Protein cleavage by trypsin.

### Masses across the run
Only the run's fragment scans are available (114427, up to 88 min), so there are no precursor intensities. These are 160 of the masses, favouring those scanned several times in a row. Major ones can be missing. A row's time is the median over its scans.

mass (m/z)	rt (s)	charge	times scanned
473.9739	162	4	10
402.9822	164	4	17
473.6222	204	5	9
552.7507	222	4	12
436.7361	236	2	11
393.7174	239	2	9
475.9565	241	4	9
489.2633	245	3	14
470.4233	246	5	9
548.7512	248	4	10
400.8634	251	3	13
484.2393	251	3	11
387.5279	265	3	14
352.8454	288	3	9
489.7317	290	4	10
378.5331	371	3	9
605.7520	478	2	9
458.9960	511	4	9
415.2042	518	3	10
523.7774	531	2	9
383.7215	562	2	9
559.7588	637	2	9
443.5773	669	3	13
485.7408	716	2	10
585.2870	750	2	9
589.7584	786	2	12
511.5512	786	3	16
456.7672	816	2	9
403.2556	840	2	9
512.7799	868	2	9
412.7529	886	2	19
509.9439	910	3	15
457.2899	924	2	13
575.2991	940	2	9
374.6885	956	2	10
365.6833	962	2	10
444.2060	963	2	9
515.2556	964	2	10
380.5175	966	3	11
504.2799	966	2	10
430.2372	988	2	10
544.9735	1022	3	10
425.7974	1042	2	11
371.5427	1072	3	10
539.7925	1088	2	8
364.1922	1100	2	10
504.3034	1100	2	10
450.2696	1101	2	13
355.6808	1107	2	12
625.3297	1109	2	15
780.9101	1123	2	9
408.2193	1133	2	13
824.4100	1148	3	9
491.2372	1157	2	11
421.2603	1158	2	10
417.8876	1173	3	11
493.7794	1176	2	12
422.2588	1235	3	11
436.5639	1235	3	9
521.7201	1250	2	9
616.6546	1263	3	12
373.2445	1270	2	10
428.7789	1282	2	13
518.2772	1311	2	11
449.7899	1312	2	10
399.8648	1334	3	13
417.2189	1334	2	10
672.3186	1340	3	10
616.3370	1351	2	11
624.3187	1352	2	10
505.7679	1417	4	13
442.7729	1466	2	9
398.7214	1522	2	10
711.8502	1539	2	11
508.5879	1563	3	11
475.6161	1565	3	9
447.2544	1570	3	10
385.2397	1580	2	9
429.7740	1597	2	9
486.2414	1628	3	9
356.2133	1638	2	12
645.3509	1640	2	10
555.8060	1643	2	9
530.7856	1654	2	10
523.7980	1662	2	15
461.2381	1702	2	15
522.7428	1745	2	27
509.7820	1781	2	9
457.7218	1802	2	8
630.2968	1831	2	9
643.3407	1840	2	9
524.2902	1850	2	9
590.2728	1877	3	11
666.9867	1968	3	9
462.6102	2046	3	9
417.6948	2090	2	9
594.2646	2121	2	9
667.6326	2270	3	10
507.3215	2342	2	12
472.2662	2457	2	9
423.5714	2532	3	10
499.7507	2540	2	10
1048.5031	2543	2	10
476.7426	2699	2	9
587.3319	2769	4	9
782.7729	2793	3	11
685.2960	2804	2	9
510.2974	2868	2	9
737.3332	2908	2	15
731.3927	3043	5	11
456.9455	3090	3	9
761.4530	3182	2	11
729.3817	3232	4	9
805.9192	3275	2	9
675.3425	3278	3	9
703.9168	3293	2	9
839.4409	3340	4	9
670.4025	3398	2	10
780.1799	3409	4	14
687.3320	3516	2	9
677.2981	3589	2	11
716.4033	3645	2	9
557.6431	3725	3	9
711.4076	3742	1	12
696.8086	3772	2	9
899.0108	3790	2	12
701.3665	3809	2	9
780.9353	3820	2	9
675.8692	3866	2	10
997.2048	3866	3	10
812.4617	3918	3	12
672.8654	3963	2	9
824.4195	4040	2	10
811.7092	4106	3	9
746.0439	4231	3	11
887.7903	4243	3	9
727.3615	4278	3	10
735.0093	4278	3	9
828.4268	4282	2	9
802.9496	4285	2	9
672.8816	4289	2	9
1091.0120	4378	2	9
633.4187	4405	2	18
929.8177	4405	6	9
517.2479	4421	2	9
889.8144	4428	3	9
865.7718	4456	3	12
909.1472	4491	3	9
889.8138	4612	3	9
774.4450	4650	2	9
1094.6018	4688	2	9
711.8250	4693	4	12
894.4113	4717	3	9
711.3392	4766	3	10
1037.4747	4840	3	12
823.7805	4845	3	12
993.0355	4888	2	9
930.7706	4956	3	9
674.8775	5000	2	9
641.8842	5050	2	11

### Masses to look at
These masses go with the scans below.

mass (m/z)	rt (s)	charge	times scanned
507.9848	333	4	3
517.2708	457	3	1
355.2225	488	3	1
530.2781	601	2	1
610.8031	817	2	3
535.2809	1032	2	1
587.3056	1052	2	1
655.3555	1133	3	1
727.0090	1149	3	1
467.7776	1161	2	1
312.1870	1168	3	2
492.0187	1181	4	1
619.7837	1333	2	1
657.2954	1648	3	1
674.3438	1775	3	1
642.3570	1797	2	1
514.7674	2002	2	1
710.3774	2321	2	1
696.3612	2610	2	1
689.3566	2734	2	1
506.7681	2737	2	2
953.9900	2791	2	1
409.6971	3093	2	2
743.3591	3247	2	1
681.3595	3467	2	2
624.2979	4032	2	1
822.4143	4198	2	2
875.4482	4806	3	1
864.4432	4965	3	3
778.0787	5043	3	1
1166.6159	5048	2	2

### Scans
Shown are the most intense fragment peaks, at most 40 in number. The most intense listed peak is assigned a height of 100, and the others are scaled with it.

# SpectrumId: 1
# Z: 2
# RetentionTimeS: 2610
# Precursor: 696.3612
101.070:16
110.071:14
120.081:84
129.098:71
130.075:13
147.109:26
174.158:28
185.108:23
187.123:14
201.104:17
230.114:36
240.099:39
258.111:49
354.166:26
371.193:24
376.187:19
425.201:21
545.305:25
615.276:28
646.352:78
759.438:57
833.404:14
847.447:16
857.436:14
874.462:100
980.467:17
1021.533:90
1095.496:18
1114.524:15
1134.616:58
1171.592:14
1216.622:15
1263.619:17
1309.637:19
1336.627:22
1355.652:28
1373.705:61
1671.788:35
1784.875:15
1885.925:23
Identified fragments: 545.305 (y5+), 646.352 (y6+), 759.438 (y7+), 874.462 (y8+), 1021.533 (y9+), 1134.616 (y10+), 258.111 (b2+), 371.193 (b3+), 857.436 (y8-NH3+), 240.099 (b2-H2O+), 354.166 (b3-NH3+), 615.276 (b5-H2O+), 1114.524 (b10-H2O+), 101.070 (a1+), 230.114 (a2+), 376.187 (int(LFD)), 120.081 (imm. F)
Sequence: QELFDITNNGLK
Match confidence: 99%

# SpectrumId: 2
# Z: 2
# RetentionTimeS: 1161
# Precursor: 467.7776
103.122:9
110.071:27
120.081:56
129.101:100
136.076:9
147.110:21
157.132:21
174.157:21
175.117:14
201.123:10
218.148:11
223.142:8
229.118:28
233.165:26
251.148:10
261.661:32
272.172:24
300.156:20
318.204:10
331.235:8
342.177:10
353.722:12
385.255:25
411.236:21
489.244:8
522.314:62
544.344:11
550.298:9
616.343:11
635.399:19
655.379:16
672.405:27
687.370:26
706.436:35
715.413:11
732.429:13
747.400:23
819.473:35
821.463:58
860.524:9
Identified fragments: 175.117 (y1+), 272.172 (y2+), 385.255 (y3+), 522.314 (y4+), 261.661 (y4++), 635.399 (y5+), 318.204 (y5++), 706.436 (y6+), 353.722 (y6++), 821.463 (y7+), 411.236 (y7++), 229.118 (b2+), 300.156 (b3+), 550.298 (b5+), 201.123 (a2+), 110.071 (imm. H)
Sequence: IDALHLPR
Match confidence: 99%

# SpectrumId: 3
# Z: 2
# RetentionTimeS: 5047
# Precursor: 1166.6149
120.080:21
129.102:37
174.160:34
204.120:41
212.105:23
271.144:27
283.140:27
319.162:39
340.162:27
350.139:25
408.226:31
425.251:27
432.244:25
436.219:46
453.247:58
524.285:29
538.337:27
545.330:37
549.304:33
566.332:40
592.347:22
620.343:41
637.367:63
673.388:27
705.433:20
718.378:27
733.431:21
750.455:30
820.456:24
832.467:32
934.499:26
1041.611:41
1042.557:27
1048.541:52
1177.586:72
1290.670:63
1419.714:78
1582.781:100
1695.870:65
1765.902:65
Identified fragments: 319.162 (y3+), 432.244 (y4+), 545.330 (y5+), 673.388 (y6+), 820.456 (y7+), 934.499 (y8+), 1048.541 (y9+), 1177.586 (y10+), 1290.670 (y11+), 1419.714 (y12+), 1582.781 (y13+), 1695.870 (y14+), 453.247 (b5+), 566.332 (b6+), 637.367 (b7+), 750.455 (b8+), 1042.557 (b10+), 129.102 (y1-H2O+), 436.219 (b5-NH3+), 549.304 (b6-NH3+), 620.343 (b7-NH3+), 733.431 (b8-NH3+), 425.251 (a5+), 538.337 (a6+), 212.105 (int(PN)), 283.140 (int(PNA)), 340.162 (int(GPNA)), 120.080 (imm. F)
Sequence: LGPNALALYEIENNFQLLDGK
Match confidence: 99%

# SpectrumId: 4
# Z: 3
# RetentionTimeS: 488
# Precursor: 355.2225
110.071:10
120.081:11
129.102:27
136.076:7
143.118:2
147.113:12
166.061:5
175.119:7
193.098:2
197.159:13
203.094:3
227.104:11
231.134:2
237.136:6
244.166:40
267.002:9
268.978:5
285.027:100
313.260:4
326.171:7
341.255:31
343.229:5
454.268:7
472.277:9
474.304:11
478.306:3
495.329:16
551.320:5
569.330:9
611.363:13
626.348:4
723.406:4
Identified fragments: 147.113 (y1+), 244.166 (y2+), 472.277 (y4+), 569.330 (y5+), 626.348 (y6+), 723.406 (y7+), 341.255 (b3+), 495.329 (b5+), 129.102 (y1-H2O+), 454.268 (y4-H2O+), 551.320 (y5-H2O+), 478.306 (b5-NH3+), 313.260 (a3+), 326.171 (int(PEV))
Sequence: KVLPGPEVPK
Match confidence: 99%

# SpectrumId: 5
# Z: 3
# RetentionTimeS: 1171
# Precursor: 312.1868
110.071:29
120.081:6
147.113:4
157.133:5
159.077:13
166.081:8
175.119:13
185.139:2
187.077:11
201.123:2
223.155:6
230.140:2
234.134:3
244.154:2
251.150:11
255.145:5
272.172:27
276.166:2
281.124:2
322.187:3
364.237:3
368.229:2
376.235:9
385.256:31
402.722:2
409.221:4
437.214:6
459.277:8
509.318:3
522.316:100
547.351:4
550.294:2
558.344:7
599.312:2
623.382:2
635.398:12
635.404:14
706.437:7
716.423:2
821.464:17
The same neutral mass as scan 2, at another charge and at about the same time. The peaks in common include that scan's b5+, y1+, y2+, y3+, y4+, y5+, y6+ and y7+.
Identified fragments: 175.119 (y1+), 272.172 (y2+), 385.256 (y3+), 522.316 (y4+), 635.398 (y5+), 706.437 (y6+), 821.464 (y7+), 550.294 (b5+), 255.145 (y2-NH3+), 368.229 (y3-NH3+), 402.722 (y7-NH3++), 201.123 (a2+), 223.155 (int(LH-CO)), 251.150 (int(LH)), 322.187 (int(ALH)), 364.237 (int(LHL)), 437.214 (int(DALH)), 110.071 (imm. H)
Sequence: IDALHLPR
Match confidence: 99%

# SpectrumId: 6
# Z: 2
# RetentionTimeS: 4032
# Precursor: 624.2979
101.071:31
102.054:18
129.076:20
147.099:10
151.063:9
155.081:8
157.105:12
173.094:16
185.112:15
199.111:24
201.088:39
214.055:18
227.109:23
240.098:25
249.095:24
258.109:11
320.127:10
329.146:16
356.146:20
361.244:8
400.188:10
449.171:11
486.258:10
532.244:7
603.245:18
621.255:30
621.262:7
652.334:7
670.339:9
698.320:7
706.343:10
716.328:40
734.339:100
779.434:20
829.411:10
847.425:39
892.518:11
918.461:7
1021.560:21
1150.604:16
Identified fragments: none made
Sequence: unknown

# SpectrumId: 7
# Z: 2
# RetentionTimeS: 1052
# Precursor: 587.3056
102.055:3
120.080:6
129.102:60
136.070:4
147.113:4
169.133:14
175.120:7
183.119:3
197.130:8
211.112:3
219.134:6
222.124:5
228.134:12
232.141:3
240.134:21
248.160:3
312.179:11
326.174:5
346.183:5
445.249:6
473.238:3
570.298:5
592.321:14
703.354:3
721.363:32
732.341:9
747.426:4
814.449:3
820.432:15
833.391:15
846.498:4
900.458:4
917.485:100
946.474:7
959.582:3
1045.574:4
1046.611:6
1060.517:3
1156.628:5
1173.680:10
Identified fragments: 175.120 (y1+), 312.179 (y2+), 732.341 (y6+), 833.391 (y7+), 946.474 (y8+), 1060.517 (y9+), 228.134 (b2+), 120.080 (imm. F)
Sequence: INITGTFDHR
Match confidence: 99%

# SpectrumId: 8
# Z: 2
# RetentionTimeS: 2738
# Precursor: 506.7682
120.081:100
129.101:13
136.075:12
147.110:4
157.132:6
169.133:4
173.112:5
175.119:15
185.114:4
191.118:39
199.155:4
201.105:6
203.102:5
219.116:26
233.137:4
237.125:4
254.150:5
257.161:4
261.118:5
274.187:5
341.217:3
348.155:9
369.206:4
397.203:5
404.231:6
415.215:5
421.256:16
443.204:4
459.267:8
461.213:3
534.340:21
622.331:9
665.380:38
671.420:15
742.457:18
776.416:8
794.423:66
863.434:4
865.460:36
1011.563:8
Identified fragments: 175.119 (y1+), 274.187 (y2+), 421.256 (y3+), 534.340 (y4+), 665.380 (y5+), 794.423 (y6+), 865.460 (y7+), 219.116 (b2+), 348.155 (b3+), 257.161 (y2-NH3+), 404.231 (y3-NH3+), 776.416 (y6-H2O+), 201.105 (b2-H2O+), 191.118 (a2+), 120.081 (imm. F)
Sequence: FAEMIFVR
Match confidence: 99%

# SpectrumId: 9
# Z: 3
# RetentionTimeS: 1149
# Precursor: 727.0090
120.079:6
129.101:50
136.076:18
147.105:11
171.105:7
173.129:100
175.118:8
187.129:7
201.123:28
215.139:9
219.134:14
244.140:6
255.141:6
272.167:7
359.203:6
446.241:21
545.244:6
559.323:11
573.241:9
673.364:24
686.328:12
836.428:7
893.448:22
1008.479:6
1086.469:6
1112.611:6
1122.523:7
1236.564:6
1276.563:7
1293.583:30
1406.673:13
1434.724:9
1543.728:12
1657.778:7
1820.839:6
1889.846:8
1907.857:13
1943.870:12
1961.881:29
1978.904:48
Identified fragments: 175.118 (y1+), 359.203 (y3+), 446.241 (y4+), 559.323 (y5+), 673.364 (y6+), 836.428 (y7+), 893.448 (y8+), 1008.479 (y9+), 1122.523 (y10+), 1236.564 (y11+), 1293.583 (y12+), 1406.673 (y13+), 1543.728 (y14+), 1657.778 (y15+), 1978.904 (y18+), 201.123 (b2+), 1820.839 (b17+), 1907.857 (b18+), 1276.563 (y12-NH3+), 1961.881 (y18-NH3+), 1889.846 (b18-H2O+), 173.129 (a2+), 136.076 (imm. Y)
Sequence: SIASYNHLGNNDGYNLSSPR
Match confidence: 99%

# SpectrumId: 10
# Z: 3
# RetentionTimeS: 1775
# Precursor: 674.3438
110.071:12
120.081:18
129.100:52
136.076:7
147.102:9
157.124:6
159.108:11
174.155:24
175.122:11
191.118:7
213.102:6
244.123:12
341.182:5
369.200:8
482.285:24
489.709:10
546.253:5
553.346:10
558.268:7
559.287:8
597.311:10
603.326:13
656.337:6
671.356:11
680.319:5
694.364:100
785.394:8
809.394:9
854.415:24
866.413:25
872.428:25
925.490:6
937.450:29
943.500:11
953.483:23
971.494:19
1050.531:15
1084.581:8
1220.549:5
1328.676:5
Identified fragments: 369.200 (y3+), 482.285 (y4+), 597.311 (y5+), 694.364 (y6+), 809.394 (y7+), 866.413 (y8+), 937.450 (y9+), 1050.531 (y10+), 558.268 (b5+), 671.356 (b6+), 785.394 (b7+), 872.428 (b8+), 971.494 (b9+), 1084.581 (b10+), 854.415 (b8-H2O+), 953.483 (b9-H2O+), 191.118 (a2+), 943.500 (a9+), 110.071 (imm. H), 120.081 (imm. F)
Sequence: AFTTHINSVLAGDPDIGHR
Match confidence: 99%

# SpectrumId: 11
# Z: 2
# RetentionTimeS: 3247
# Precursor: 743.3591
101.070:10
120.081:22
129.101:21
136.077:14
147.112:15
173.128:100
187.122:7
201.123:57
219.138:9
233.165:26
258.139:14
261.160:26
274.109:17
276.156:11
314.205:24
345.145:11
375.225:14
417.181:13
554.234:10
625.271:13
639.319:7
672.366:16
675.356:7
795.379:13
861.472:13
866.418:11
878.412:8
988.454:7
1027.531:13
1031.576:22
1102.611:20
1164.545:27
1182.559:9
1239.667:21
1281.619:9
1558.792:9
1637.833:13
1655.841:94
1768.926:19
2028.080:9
Identified fragments: none made
Sequence: none found

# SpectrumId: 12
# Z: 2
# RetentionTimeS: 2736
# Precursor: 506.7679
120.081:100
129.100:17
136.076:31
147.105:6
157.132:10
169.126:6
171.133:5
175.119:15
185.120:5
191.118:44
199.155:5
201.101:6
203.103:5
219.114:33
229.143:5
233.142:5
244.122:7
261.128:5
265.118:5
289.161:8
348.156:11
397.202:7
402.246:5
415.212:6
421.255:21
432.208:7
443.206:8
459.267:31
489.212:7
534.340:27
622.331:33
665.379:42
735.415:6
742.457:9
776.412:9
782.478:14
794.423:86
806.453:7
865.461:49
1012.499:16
Same precursor as scan 8 and at about the same time. Shared peaks include scan 8's b2+, b3+, y1+, y3+, y4+, y5+, y6+ and y7+.
Identified fragments: 175.119 (y1+), 421.255 (y3+), 534.340 (y4+), 665.379 (y5+), 794.423 (y6+), 865.461 (y7+), 219.114 (b2+), 348.156 (b3+), 776.412 (y6-H2O+), 201.101 (b2-H2O+), 191.118 (a2+), 120.081 (imm. F)
Sequence: FAEMIFVR
Match confidence: 99%

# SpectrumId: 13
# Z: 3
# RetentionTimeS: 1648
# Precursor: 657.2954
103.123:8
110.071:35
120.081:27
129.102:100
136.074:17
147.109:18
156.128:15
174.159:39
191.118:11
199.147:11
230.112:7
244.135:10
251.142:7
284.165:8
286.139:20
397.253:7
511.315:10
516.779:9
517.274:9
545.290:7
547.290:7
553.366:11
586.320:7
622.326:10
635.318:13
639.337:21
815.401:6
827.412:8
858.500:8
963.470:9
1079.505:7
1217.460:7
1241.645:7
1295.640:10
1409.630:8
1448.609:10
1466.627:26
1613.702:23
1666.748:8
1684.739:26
Identified fragments: 397.253 (y3+), 827.412 (y6+), 1079.505 (y8+), 1409.630 (y11+), 1466.627 (y12+), 1613.702 (y13+), 1684.739 (y14+), 286.139 (b3+), 129.102 (y1-H2O+), 1448.609 (y12-H2O+), 1666.748 (y14-H2O+), 110.071 (imm. H), 120.081 (imm. F)
Sequence: DGIAFGSNEDHWEDLHK
Match confidence: 90%

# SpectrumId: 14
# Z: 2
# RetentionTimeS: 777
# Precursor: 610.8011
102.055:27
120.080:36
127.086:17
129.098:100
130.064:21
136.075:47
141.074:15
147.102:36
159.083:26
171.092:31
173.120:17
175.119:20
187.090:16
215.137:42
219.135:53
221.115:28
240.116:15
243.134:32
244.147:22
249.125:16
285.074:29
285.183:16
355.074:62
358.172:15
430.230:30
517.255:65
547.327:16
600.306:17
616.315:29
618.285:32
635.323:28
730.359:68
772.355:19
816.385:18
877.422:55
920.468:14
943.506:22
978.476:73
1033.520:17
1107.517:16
Identified fragments: 175.119 (y1+), 616.315 (y5+), 730.359 (y6+), 877.422 (y7+), 978.476 (y8+), 1107.517 (y9+), 243.134 (b2+), 215.137 (a2+), 102.055 (imm. E), 120.080 (imm. F)
Sequence: LETFNVNNNR
Match confidence: 90%

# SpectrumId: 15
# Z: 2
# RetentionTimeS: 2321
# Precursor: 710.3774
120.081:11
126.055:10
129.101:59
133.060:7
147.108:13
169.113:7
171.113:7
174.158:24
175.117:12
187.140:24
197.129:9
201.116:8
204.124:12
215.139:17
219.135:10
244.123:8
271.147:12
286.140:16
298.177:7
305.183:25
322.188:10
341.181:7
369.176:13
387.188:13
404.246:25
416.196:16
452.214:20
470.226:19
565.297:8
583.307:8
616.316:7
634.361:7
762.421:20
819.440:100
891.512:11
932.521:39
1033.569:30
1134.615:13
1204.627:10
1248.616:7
Identified fragments: 305.183 (y3+), 404.246 (y4+), 634.361 (y6+), 762.421 (y8+), 819.440 (y9+), 932.521 (y10+), 1033.569 (y11+), 1134.615 (y12+), 286.140 (b3+), 387.188 (b4+), 129.101 (y1-H2O+), 369.176 (b4-H2O+), 470.226 (b5-H2O+), 583.307 (b6-H2O+), 171.113 (int(IG)), 197.129 (int(LT-H2O)), 215.139 (int(LT))
Sequence: GDLTTIGGAMVVTGK
Match confidence: 99%

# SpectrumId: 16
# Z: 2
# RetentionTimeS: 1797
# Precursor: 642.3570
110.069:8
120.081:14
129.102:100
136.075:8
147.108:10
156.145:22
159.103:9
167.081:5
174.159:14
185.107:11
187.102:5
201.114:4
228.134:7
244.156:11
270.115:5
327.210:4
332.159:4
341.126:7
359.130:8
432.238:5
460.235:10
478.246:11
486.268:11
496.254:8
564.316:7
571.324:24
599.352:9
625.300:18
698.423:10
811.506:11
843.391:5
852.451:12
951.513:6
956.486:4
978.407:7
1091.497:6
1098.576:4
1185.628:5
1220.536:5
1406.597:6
Identified fragments: 486.268 (y5+), 599.352 (y6+), 698.423 (y7+), 951.513 (b8+), 129.102 (y1-H2O+), 110.069 (imm. H), 136.075 (imm. Y)
Sequence: RQYHVIGPNAK via the M+1 peak
Match confidence: 50%
Other candidates: EDNIIVIGPNAK via the M+1 peak, probability 35%
Different peptides fit this precursor.

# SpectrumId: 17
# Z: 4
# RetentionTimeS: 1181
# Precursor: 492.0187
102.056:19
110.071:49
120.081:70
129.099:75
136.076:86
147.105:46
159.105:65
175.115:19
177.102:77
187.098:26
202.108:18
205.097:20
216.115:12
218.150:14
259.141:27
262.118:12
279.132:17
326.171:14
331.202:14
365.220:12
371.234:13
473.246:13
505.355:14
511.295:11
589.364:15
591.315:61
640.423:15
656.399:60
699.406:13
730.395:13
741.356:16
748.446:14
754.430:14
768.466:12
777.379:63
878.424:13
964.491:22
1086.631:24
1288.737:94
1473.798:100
Identified fragments: 218.150 (y2+), 656.399 (y6+), 1086.631 (y10+), 878.424 (b7+), 102.056 (imm. E), 110.071 (imm. H), 136.076 (imm. Y)
Sequence: YTNKEELPPHVPVEIAK via the M+1 peak
Match confidence: 60%

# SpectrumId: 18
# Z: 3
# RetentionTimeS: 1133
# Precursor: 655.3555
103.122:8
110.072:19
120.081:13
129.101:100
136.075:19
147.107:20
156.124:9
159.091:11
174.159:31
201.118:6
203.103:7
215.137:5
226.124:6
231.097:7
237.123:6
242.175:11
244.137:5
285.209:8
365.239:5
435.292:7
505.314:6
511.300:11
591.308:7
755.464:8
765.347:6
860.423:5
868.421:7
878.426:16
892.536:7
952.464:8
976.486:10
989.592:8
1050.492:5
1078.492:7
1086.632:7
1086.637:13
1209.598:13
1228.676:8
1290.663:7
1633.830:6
Identified fragments: 755.464 (y7+), 892.536 (y8+), 989.592 (y9+), 1086.632 (y10+), 765.347 (b6+), 878.426 (b7+), 1209.598 (b10+), 1633.830 (b14+), 129.101 (y1-H2O+), 860.423 (b7-H2O+), 1290.663 (b11-H2O+), 237.123 (a2+), 110.072 (imm. H), 136.075 (imm. Y)
Sequence: YTNKEELPPHVPVEIAK
Match confidence: 90%

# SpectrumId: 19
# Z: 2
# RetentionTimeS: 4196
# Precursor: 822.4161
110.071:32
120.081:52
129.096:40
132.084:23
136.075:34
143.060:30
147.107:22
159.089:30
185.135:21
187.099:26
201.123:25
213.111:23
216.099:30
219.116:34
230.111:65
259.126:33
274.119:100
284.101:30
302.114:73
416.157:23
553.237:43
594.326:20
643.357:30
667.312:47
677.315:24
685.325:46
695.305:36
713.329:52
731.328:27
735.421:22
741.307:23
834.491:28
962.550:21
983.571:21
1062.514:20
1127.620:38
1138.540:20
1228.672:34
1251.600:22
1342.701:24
Identified fragments: 643.357 (y5+), 983.571 (y9+), 1127.620 (y11+), 1228.672 (y12+), 1342.701 (y13+), 302.114 (b2+), 416.157 (b3+), 1138.540 (b11+), 1251.600 (b12+), 284.101 (b2-H2O+), 274.119 (a2+), 110.071 (imm. H), 120.081 (imm. F), 159.089 (imm. W)
Sequence: DWNTGSGLGLHIVQF
Match confidence: 99%

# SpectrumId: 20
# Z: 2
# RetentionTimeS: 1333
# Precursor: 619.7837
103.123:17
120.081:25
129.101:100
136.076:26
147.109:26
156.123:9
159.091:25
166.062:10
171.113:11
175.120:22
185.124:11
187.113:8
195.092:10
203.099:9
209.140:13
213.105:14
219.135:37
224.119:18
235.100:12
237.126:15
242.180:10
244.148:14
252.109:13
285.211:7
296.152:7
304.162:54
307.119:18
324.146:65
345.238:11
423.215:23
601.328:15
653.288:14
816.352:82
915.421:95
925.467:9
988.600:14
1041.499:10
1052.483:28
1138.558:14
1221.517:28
Identified fragments: 175.120 (y1+), 304.162 (y2+), 653.288 (y5+), 816.352 (y6+), 915.421 (y7+), 1052.483 (y8+), 324.146 (b2+), 423.215 (b3+), 296.152 (a2+), 120.081 (imm. F), 136.076 (imm. Y), 159.091 (imm. W)
Sequence: WHVYFSDER
Match confidence: 99%

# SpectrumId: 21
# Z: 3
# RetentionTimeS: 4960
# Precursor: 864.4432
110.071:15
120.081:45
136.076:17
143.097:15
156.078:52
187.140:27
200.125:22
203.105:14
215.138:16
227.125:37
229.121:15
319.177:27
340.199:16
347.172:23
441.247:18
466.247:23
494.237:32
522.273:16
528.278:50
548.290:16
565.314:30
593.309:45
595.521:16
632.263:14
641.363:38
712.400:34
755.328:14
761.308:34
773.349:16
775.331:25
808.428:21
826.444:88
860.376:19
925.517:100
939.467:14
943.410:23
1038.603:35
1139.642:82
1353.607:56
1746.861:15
Identified fragments: 156.078 (y1+), 340.199 (y3+), 441.247 (y4+), 528.278 (y5+), 641.363 (y6+), 712.400 (y7+), 826.444 (y8+), 925.517 (y9+), 1038.603 (y10+), 1139.642 (y11+), 347.172 (b4+), 494.237 (b5+), 593.309 (b6+), 939.467 (b10+), 1353.607 (b15+), 808.428 (y8-H2O+), 319.177 (a4+), 466.247 (a5+), 565.314 (a6+), 215.138 (int(TI)), 110.071 (imm. H), 120.081 (imm. F)
Sequence: AAGFFVSTGTGGGNEVTIVNALSTLAH
Match confidence: 99%

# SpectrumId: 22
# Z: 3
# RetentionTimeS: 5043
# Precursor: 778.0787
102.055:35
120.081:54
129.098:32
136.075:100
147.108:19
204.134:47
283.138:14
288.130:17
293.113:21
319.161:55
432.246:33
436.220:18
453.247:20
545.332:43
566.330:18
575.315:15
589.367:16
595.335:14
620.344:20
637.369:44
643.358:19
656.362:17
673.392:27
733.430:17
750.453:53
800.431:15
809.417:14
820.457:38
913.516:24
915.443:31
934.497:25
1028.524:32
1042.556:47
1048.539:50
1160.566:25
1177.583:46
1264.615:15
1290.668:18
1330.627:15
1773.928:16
Same neutral mass as scan 3, at another charge and at about the same time. The peaks in common include scan 3's y4+, y5+, y6+, y7+, y8+, y9+, y10+ and y11+.
Identified fragments: 204.134 (y2+), 319.161 (y3+), 432.246 (y4+), 545.332 (y5+), 673.392 (y6+), 820.457 (y7+), 934.497 (y8+), 1048.539 (y9+), 1177.583 (y10+), 1290.668 (y11+), 453.247 (b5+), 566.330 (b6+), 637.369 (b7+), 750.453 (b8+), 913.516 (b9+), 1042.556 (b10+), 656.362 (y6-NH3+), 1160.566 (y10-NH3+), 436.220 (b5-NH3+), 620.344 (b7-NH3+), 733.430 (b8-NH3+), 283.138 (int(PNA)), 293.113 (int(YE)), 102.055 (imm. E), 120.081 (imm. F), 136.075 (imm. Y)
Sequence: LGPNALALYEIENNFQLLDGK
Match confidence: 99%

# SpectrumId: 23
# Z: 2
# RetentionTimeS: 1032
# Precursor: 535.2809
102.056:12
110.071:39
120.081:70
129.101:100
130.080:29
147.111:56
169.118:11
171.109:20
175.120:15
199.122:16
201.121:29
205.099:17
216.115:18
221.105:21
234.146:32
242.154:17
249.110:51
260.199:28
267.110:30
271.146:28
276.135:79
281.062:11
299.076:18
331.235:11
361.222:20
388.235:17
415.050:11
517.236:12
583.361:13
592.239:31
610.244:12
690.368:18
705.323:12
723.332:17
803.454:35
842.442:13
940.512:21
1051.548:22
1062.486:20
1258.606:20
Identified fragments: 147.111 (y1+), 234.146 (y2+), 690.368 (y6+), 803.454 (y7+), 940.512 (y8+), 267.110 (b2+), 610.244 (b5+), 723.332 (b6+), 129.101 (y1-H2O+), 592.239 (b5-H2O+), 705.323 (b6-H2O+), 102.056 (a1+), 110.071 (imm. H)
Sequence: EHLDDILSK
Match confidence: 99%

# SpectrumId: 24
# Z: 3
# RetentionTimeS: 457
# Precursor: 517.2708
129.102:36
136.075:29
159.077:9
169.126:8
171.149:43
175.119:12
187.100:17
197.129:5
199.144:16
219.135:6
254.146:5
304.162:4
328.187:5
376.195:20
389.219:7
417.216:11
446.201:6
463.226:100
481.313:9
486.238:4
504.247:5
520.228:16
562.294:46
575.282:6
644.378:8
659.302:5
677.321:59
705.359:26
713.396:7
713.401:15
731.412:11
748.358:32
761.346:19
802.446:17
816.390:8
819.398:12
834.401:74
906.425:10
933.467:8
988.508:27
Identified fragments: 175.119 (y1+), 376.195 (y3+), 463.226 (y4+), 562.294 (y5+), 677.321 (y6+), 748.358 (y7+), 819.398 (y8+), 906.425 (y9+), 481.313 (b5+), 644.378 (b6+), 731.412 (b7+), 802.446 (b8+), 988.508 (b10+), 446.201 (y4-NH3+), 713.396 (b7-H2O+), 159.077 (int(SA)), 197.129 (int(VP)), 417.216 (int(PVGY)), 504.247 (int(PVGYS)), 575.282 (int(PVGYSA)), 136.075 (imm. Y)
Sequence: KVPVGYSAADVSSNR
Match confidence: 99%

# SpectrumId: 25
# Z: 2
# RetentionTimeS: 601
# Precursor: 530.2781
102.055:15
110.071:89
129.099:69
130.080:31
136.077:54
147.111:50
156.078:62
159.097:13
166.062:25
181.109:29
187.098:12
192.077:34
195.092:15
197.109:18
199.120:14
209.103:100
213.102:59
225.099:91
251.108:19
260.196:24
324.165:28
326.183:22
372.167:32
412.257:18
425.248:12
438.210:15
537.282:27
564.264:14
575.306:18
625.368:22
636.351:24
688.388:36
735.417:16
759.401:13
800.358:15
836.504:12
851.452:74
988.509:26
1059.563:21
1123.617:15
Identified fragments: 147.111 (y1+), 260.196 (y2+), 575.306 (y5+), 688.388 (y6+), 851.452 (y7+), 988.509 (y8+), 209.103 (b2+), 372.167 (b3+), 800.358 (b7+), 181.109 (a2+), 102.055 (imm. E), 110.071 (imm. H), 136.077 (imm. Y)
Sequence: AHYLADELK
Match confidence: 99%

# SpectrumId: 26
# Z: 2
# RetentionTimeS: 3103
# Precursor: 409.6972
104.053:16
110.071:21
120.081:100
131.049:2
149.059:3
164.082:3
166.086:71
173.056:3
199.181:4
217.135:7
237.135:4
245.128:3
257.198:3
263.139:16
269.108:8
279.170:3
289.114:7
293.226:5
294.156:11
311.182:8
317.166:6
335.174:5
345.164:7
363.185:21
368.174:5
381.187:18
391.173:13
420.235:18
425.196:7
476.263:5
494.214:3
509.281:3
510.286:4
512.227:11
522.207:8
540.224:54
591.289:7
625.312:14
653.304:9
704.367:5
Identified fragments: none made
Sequence: no peptide assigned

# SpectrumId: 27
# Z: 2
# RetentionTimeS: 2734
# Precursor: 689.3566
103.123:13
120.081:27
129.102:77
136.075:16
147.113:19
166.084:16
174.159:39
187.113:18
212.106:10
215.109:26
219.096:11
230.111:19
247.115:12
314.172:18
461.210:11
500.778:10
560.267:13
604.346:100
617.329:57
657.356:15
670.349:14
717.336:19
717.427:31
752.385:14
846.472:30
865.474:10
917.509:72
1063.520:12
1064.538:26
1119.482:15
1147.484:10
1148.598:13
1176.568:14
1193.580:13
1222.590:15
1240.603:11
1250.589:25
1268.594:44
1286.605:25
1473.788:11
Identified fragments: 147.113 (y1+), 604.346 (y5+), 717.427 (y6+), 846.472 (y7+), 917.509 (y8+), 1064.538 (y9+), 314.172 (b3+), 461.210 (b4+), 129.102 (y1-H2O+), 657.356 (prec-CH4SO++), 120.081 (imm. F)
Sequence: VDVM(+15.99)AEIPNFVK
Match confidence: 99%

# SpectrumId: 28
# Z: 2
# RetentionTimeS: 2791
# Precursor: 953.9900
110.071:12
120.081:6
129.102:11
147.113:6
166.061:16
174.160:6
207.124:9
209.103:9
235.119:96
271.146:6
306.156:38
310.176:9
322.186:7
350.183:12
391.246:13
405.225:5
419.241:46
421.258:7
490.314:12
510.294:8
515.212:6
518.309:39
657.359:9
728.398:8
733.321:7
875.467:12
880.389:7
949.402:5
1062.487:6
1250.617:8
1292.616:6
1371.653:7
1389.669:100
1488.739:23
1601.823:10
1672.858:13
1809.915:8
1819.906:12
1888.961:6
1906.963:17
Identified fragments: 147.113 (y1+), 310.176 (y2+), 510.294 (y4+), 657.359 (y5+), 728.398 (y6+), 875.467 (y7+), 1292.616 (y11+), 1389.669 (y12+), 1488.739 (y13+), 1601.823 (y14+), 1672.858 (y15+), 1809.915 (y16+), 235.119 (b2+), 306.156 (b3+), 419.241 (b4+), 518.309 (b5+), 1250.617 (b12+), 129.102 (y1-H2O+), 1371.653 (y12-H2O+), 207.124 (a2+), 391.246 (a4+), 490.314 (a5+), 1906.963 (prec+), 209.103 (int(HA)), 322.186 (int(HAI)), 421.258 (int(HAIV)), 515.212 (int(PSNTD)), 110.071 (imm. H), 120.081 (imm. F)
Sequence: PHAIVPSNTDFAFSLYK
Match confidence: 99%

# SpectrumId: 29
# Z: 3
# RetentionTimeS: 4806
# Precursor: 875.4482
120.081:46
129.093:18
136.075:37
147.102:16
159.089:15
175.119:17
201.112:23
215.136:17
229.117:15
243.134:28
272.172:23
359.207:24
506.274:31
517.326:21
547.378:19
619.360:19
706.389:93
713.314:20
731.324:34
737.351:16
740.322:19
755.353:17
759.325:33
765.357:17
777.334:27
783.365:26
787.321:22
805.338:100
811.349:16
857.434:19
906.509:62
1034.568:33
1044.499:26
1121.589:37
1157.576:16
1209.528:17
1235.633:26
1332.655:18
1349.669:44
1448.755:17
Identified fragments: 175.119 (y1+), 272.172 (y2+), 359.207 (y3+), 506.274 (y4+), 619.360 (y5+), 706.389 (y6+), 906.509 (y8+), 1034.568 (y9+), 1121.589 (y10+), 1235.633 (y11+), 1349.669 (y12+), 1448.755 (y13+), 243.134 (b2+), 1332.655 (y12-NH3+), 1044.499 (b10-H2O+), 1157.576 (b11-H2O+), 215.136 (a2+), 120.081 (imm. F)
Sequence: LEANAESFLSIVNNSQTVSIFSPR via the M+1 peak
Match confidence: 95%

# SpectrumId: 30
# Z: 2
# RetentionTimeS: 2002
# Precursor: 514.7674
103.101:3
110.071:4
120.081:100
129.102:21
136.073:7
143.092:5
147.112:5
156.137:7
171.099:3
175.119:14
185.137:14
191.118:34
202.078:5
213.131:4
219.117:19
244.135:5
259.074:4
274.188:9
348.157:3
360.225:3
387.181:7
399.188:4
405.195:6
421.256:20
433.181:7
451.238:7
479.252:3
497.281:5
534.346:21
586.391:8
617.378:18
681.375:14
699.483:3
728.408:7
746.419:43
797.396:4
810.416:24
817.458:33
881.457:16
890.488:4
Against scan 8, this peptide measures about 16.00 Da heavier. Recurring here: that scan's b3+, y1+, y2+, y3+ and y4+. Moved by the same mass: that scan's y5+ to 681.375, y6+ to 810.416, y7+ to 881.457.
Identified fragments: 175.119 (y1+), 274.188 (y2+), 421.256 (y3+), 534.346 (y4+), 681.375 (y5+), 810.416 (y6+), 881.457 (y7+), 348.157 (b3+), 617.378 (y5-CH4SO+), 746.419 (y6-CH4SO+), 817.458 (y7-CH4SO+), 191.118 (a2+), 120.081 (imm. F)
Sequence: FAEM(+15.99)IFVR
Match confidence: 99%

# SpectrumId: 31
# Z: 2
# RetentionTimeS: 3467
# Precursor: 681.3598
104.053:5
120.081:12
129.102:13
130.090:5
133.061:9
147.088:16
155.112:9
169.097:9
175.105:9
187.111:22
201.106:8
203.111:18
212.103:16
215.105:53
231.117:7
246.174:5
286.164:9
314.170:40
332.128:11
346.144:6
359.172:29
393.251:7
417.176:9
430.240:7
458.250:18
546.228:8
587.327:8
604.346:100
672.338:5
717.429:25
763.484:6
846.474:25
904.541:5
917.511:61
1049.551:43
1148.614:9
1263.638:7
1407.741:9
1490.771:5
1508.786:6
Compared with scan 27, the neutral mass is about 15.99 Da lighter. Shared peaks include scan 27's b3+, y5+, y6+, y7+ and y8+.
Identified fragments: 393.251 (y3+), 604.346 (y5+), 717.429 (y6+), 846.474 (y7+), 917.511 (y8+), 215.105 (b2+), 314.170 (b3+), 129.102 (y1-H2O+), 187.111 (a2+), 212.103 (int(PN)), 231.117 (int(VM)), 332.128 (int(MAE)), 346.144 (int(DVM)), 359.172 (int(PNF)), 104.053 (imm. M), 120.081 (imm. F)
Sequence: VDVMAEIPNFVK
Match confidence: 99%

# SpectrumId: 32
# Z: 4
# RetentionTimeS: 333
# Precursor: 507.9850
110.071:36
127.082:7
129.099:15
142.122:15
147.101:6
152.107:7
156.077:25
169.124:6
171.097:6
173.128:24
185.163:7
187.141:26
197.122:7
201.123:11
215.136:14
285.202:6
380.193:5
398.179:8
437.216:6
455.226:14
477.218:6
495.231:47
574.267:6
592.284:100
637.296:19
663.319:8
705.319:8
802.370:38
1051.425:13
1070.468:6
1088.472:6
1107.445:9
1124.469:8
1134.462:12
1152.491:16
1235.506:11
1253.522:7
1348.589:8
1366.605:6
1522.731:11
Identified fragments: 156.077 (y1+), 398.179 (y4+), 495.231 (y5+), 592.284 (y6+), 663.319 (y7+), 215.136 (b2+), 1366.605 (b12+), 1348.589 (b12-H2O+), 173.128 (int(TV-CO)), 201.123 (int(TV)), 380.193 (int(PPGQ)), 437.216 (int(PPGQG)), 110.071 (imm. H)
Sequence: LTVASHEEM(+15.99)HNTAPPGQGH
Match confidence: 90%

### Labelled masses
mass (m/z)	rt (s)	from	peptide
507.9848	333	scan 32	LTVASHEEM(+15.99)HNTAPPGQGH
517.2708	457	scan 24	KVPVGYSAADVSSNR
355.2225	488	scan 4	KVLPGPEVPK
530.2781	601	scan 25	AHYLADELK
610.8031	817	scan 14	LETFNVNNNR
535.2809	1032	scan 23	EHLDDILSK
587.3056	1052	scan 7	INITGTFDHR
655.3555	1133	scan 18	YTNKEELPPHVPVEIAK
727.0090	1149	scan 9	SIASYNHLGNNDGYNLSSPR
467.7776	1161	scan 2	IDALHLPR
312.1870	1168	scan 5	IDALHLPR
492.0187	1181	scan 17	YTNKEELPPHVPVEIAK via the M+1 peak (uncertain)
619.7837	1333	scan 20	WHVYFSDER
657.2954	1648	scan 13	DGIAFGSNEDHWEDLHK
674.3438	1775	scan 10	AFTTHINSVLAGDPDIGHR
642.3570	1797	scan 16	RQYHVIGPNAK via the M+1 peak (only a guess)
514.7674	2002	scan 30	FAEM(+15.99)IFVR
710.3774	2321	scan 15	GDLTTIGGAMVVTGK
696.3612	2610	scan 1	QELFDITNNGLK
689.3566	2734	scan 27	VDVM(+15.99)AEIPNFVK
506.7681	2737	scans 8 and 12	FAEMIFVR
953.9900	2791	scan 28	PHAIVPSNTDFAFSLYK
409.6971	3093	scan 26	unknown
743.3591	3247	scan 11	unknown
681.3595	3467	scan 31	VDVMAEIPNFVK
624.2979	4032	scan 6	unknown
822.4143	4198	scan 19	DWNTGSGLGLHIVQF
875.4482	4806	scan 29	LEANAESFLSIVNNSQTVSIFSPR via the M+1 peak
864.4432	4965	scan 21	AAGFFVSTGTGGGNEVTIVNALSTLAH
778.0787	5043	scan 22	LGPNALALYEIENNFQLLDGK
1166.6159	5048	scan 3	LGPNALALYEIENNFQLLDGK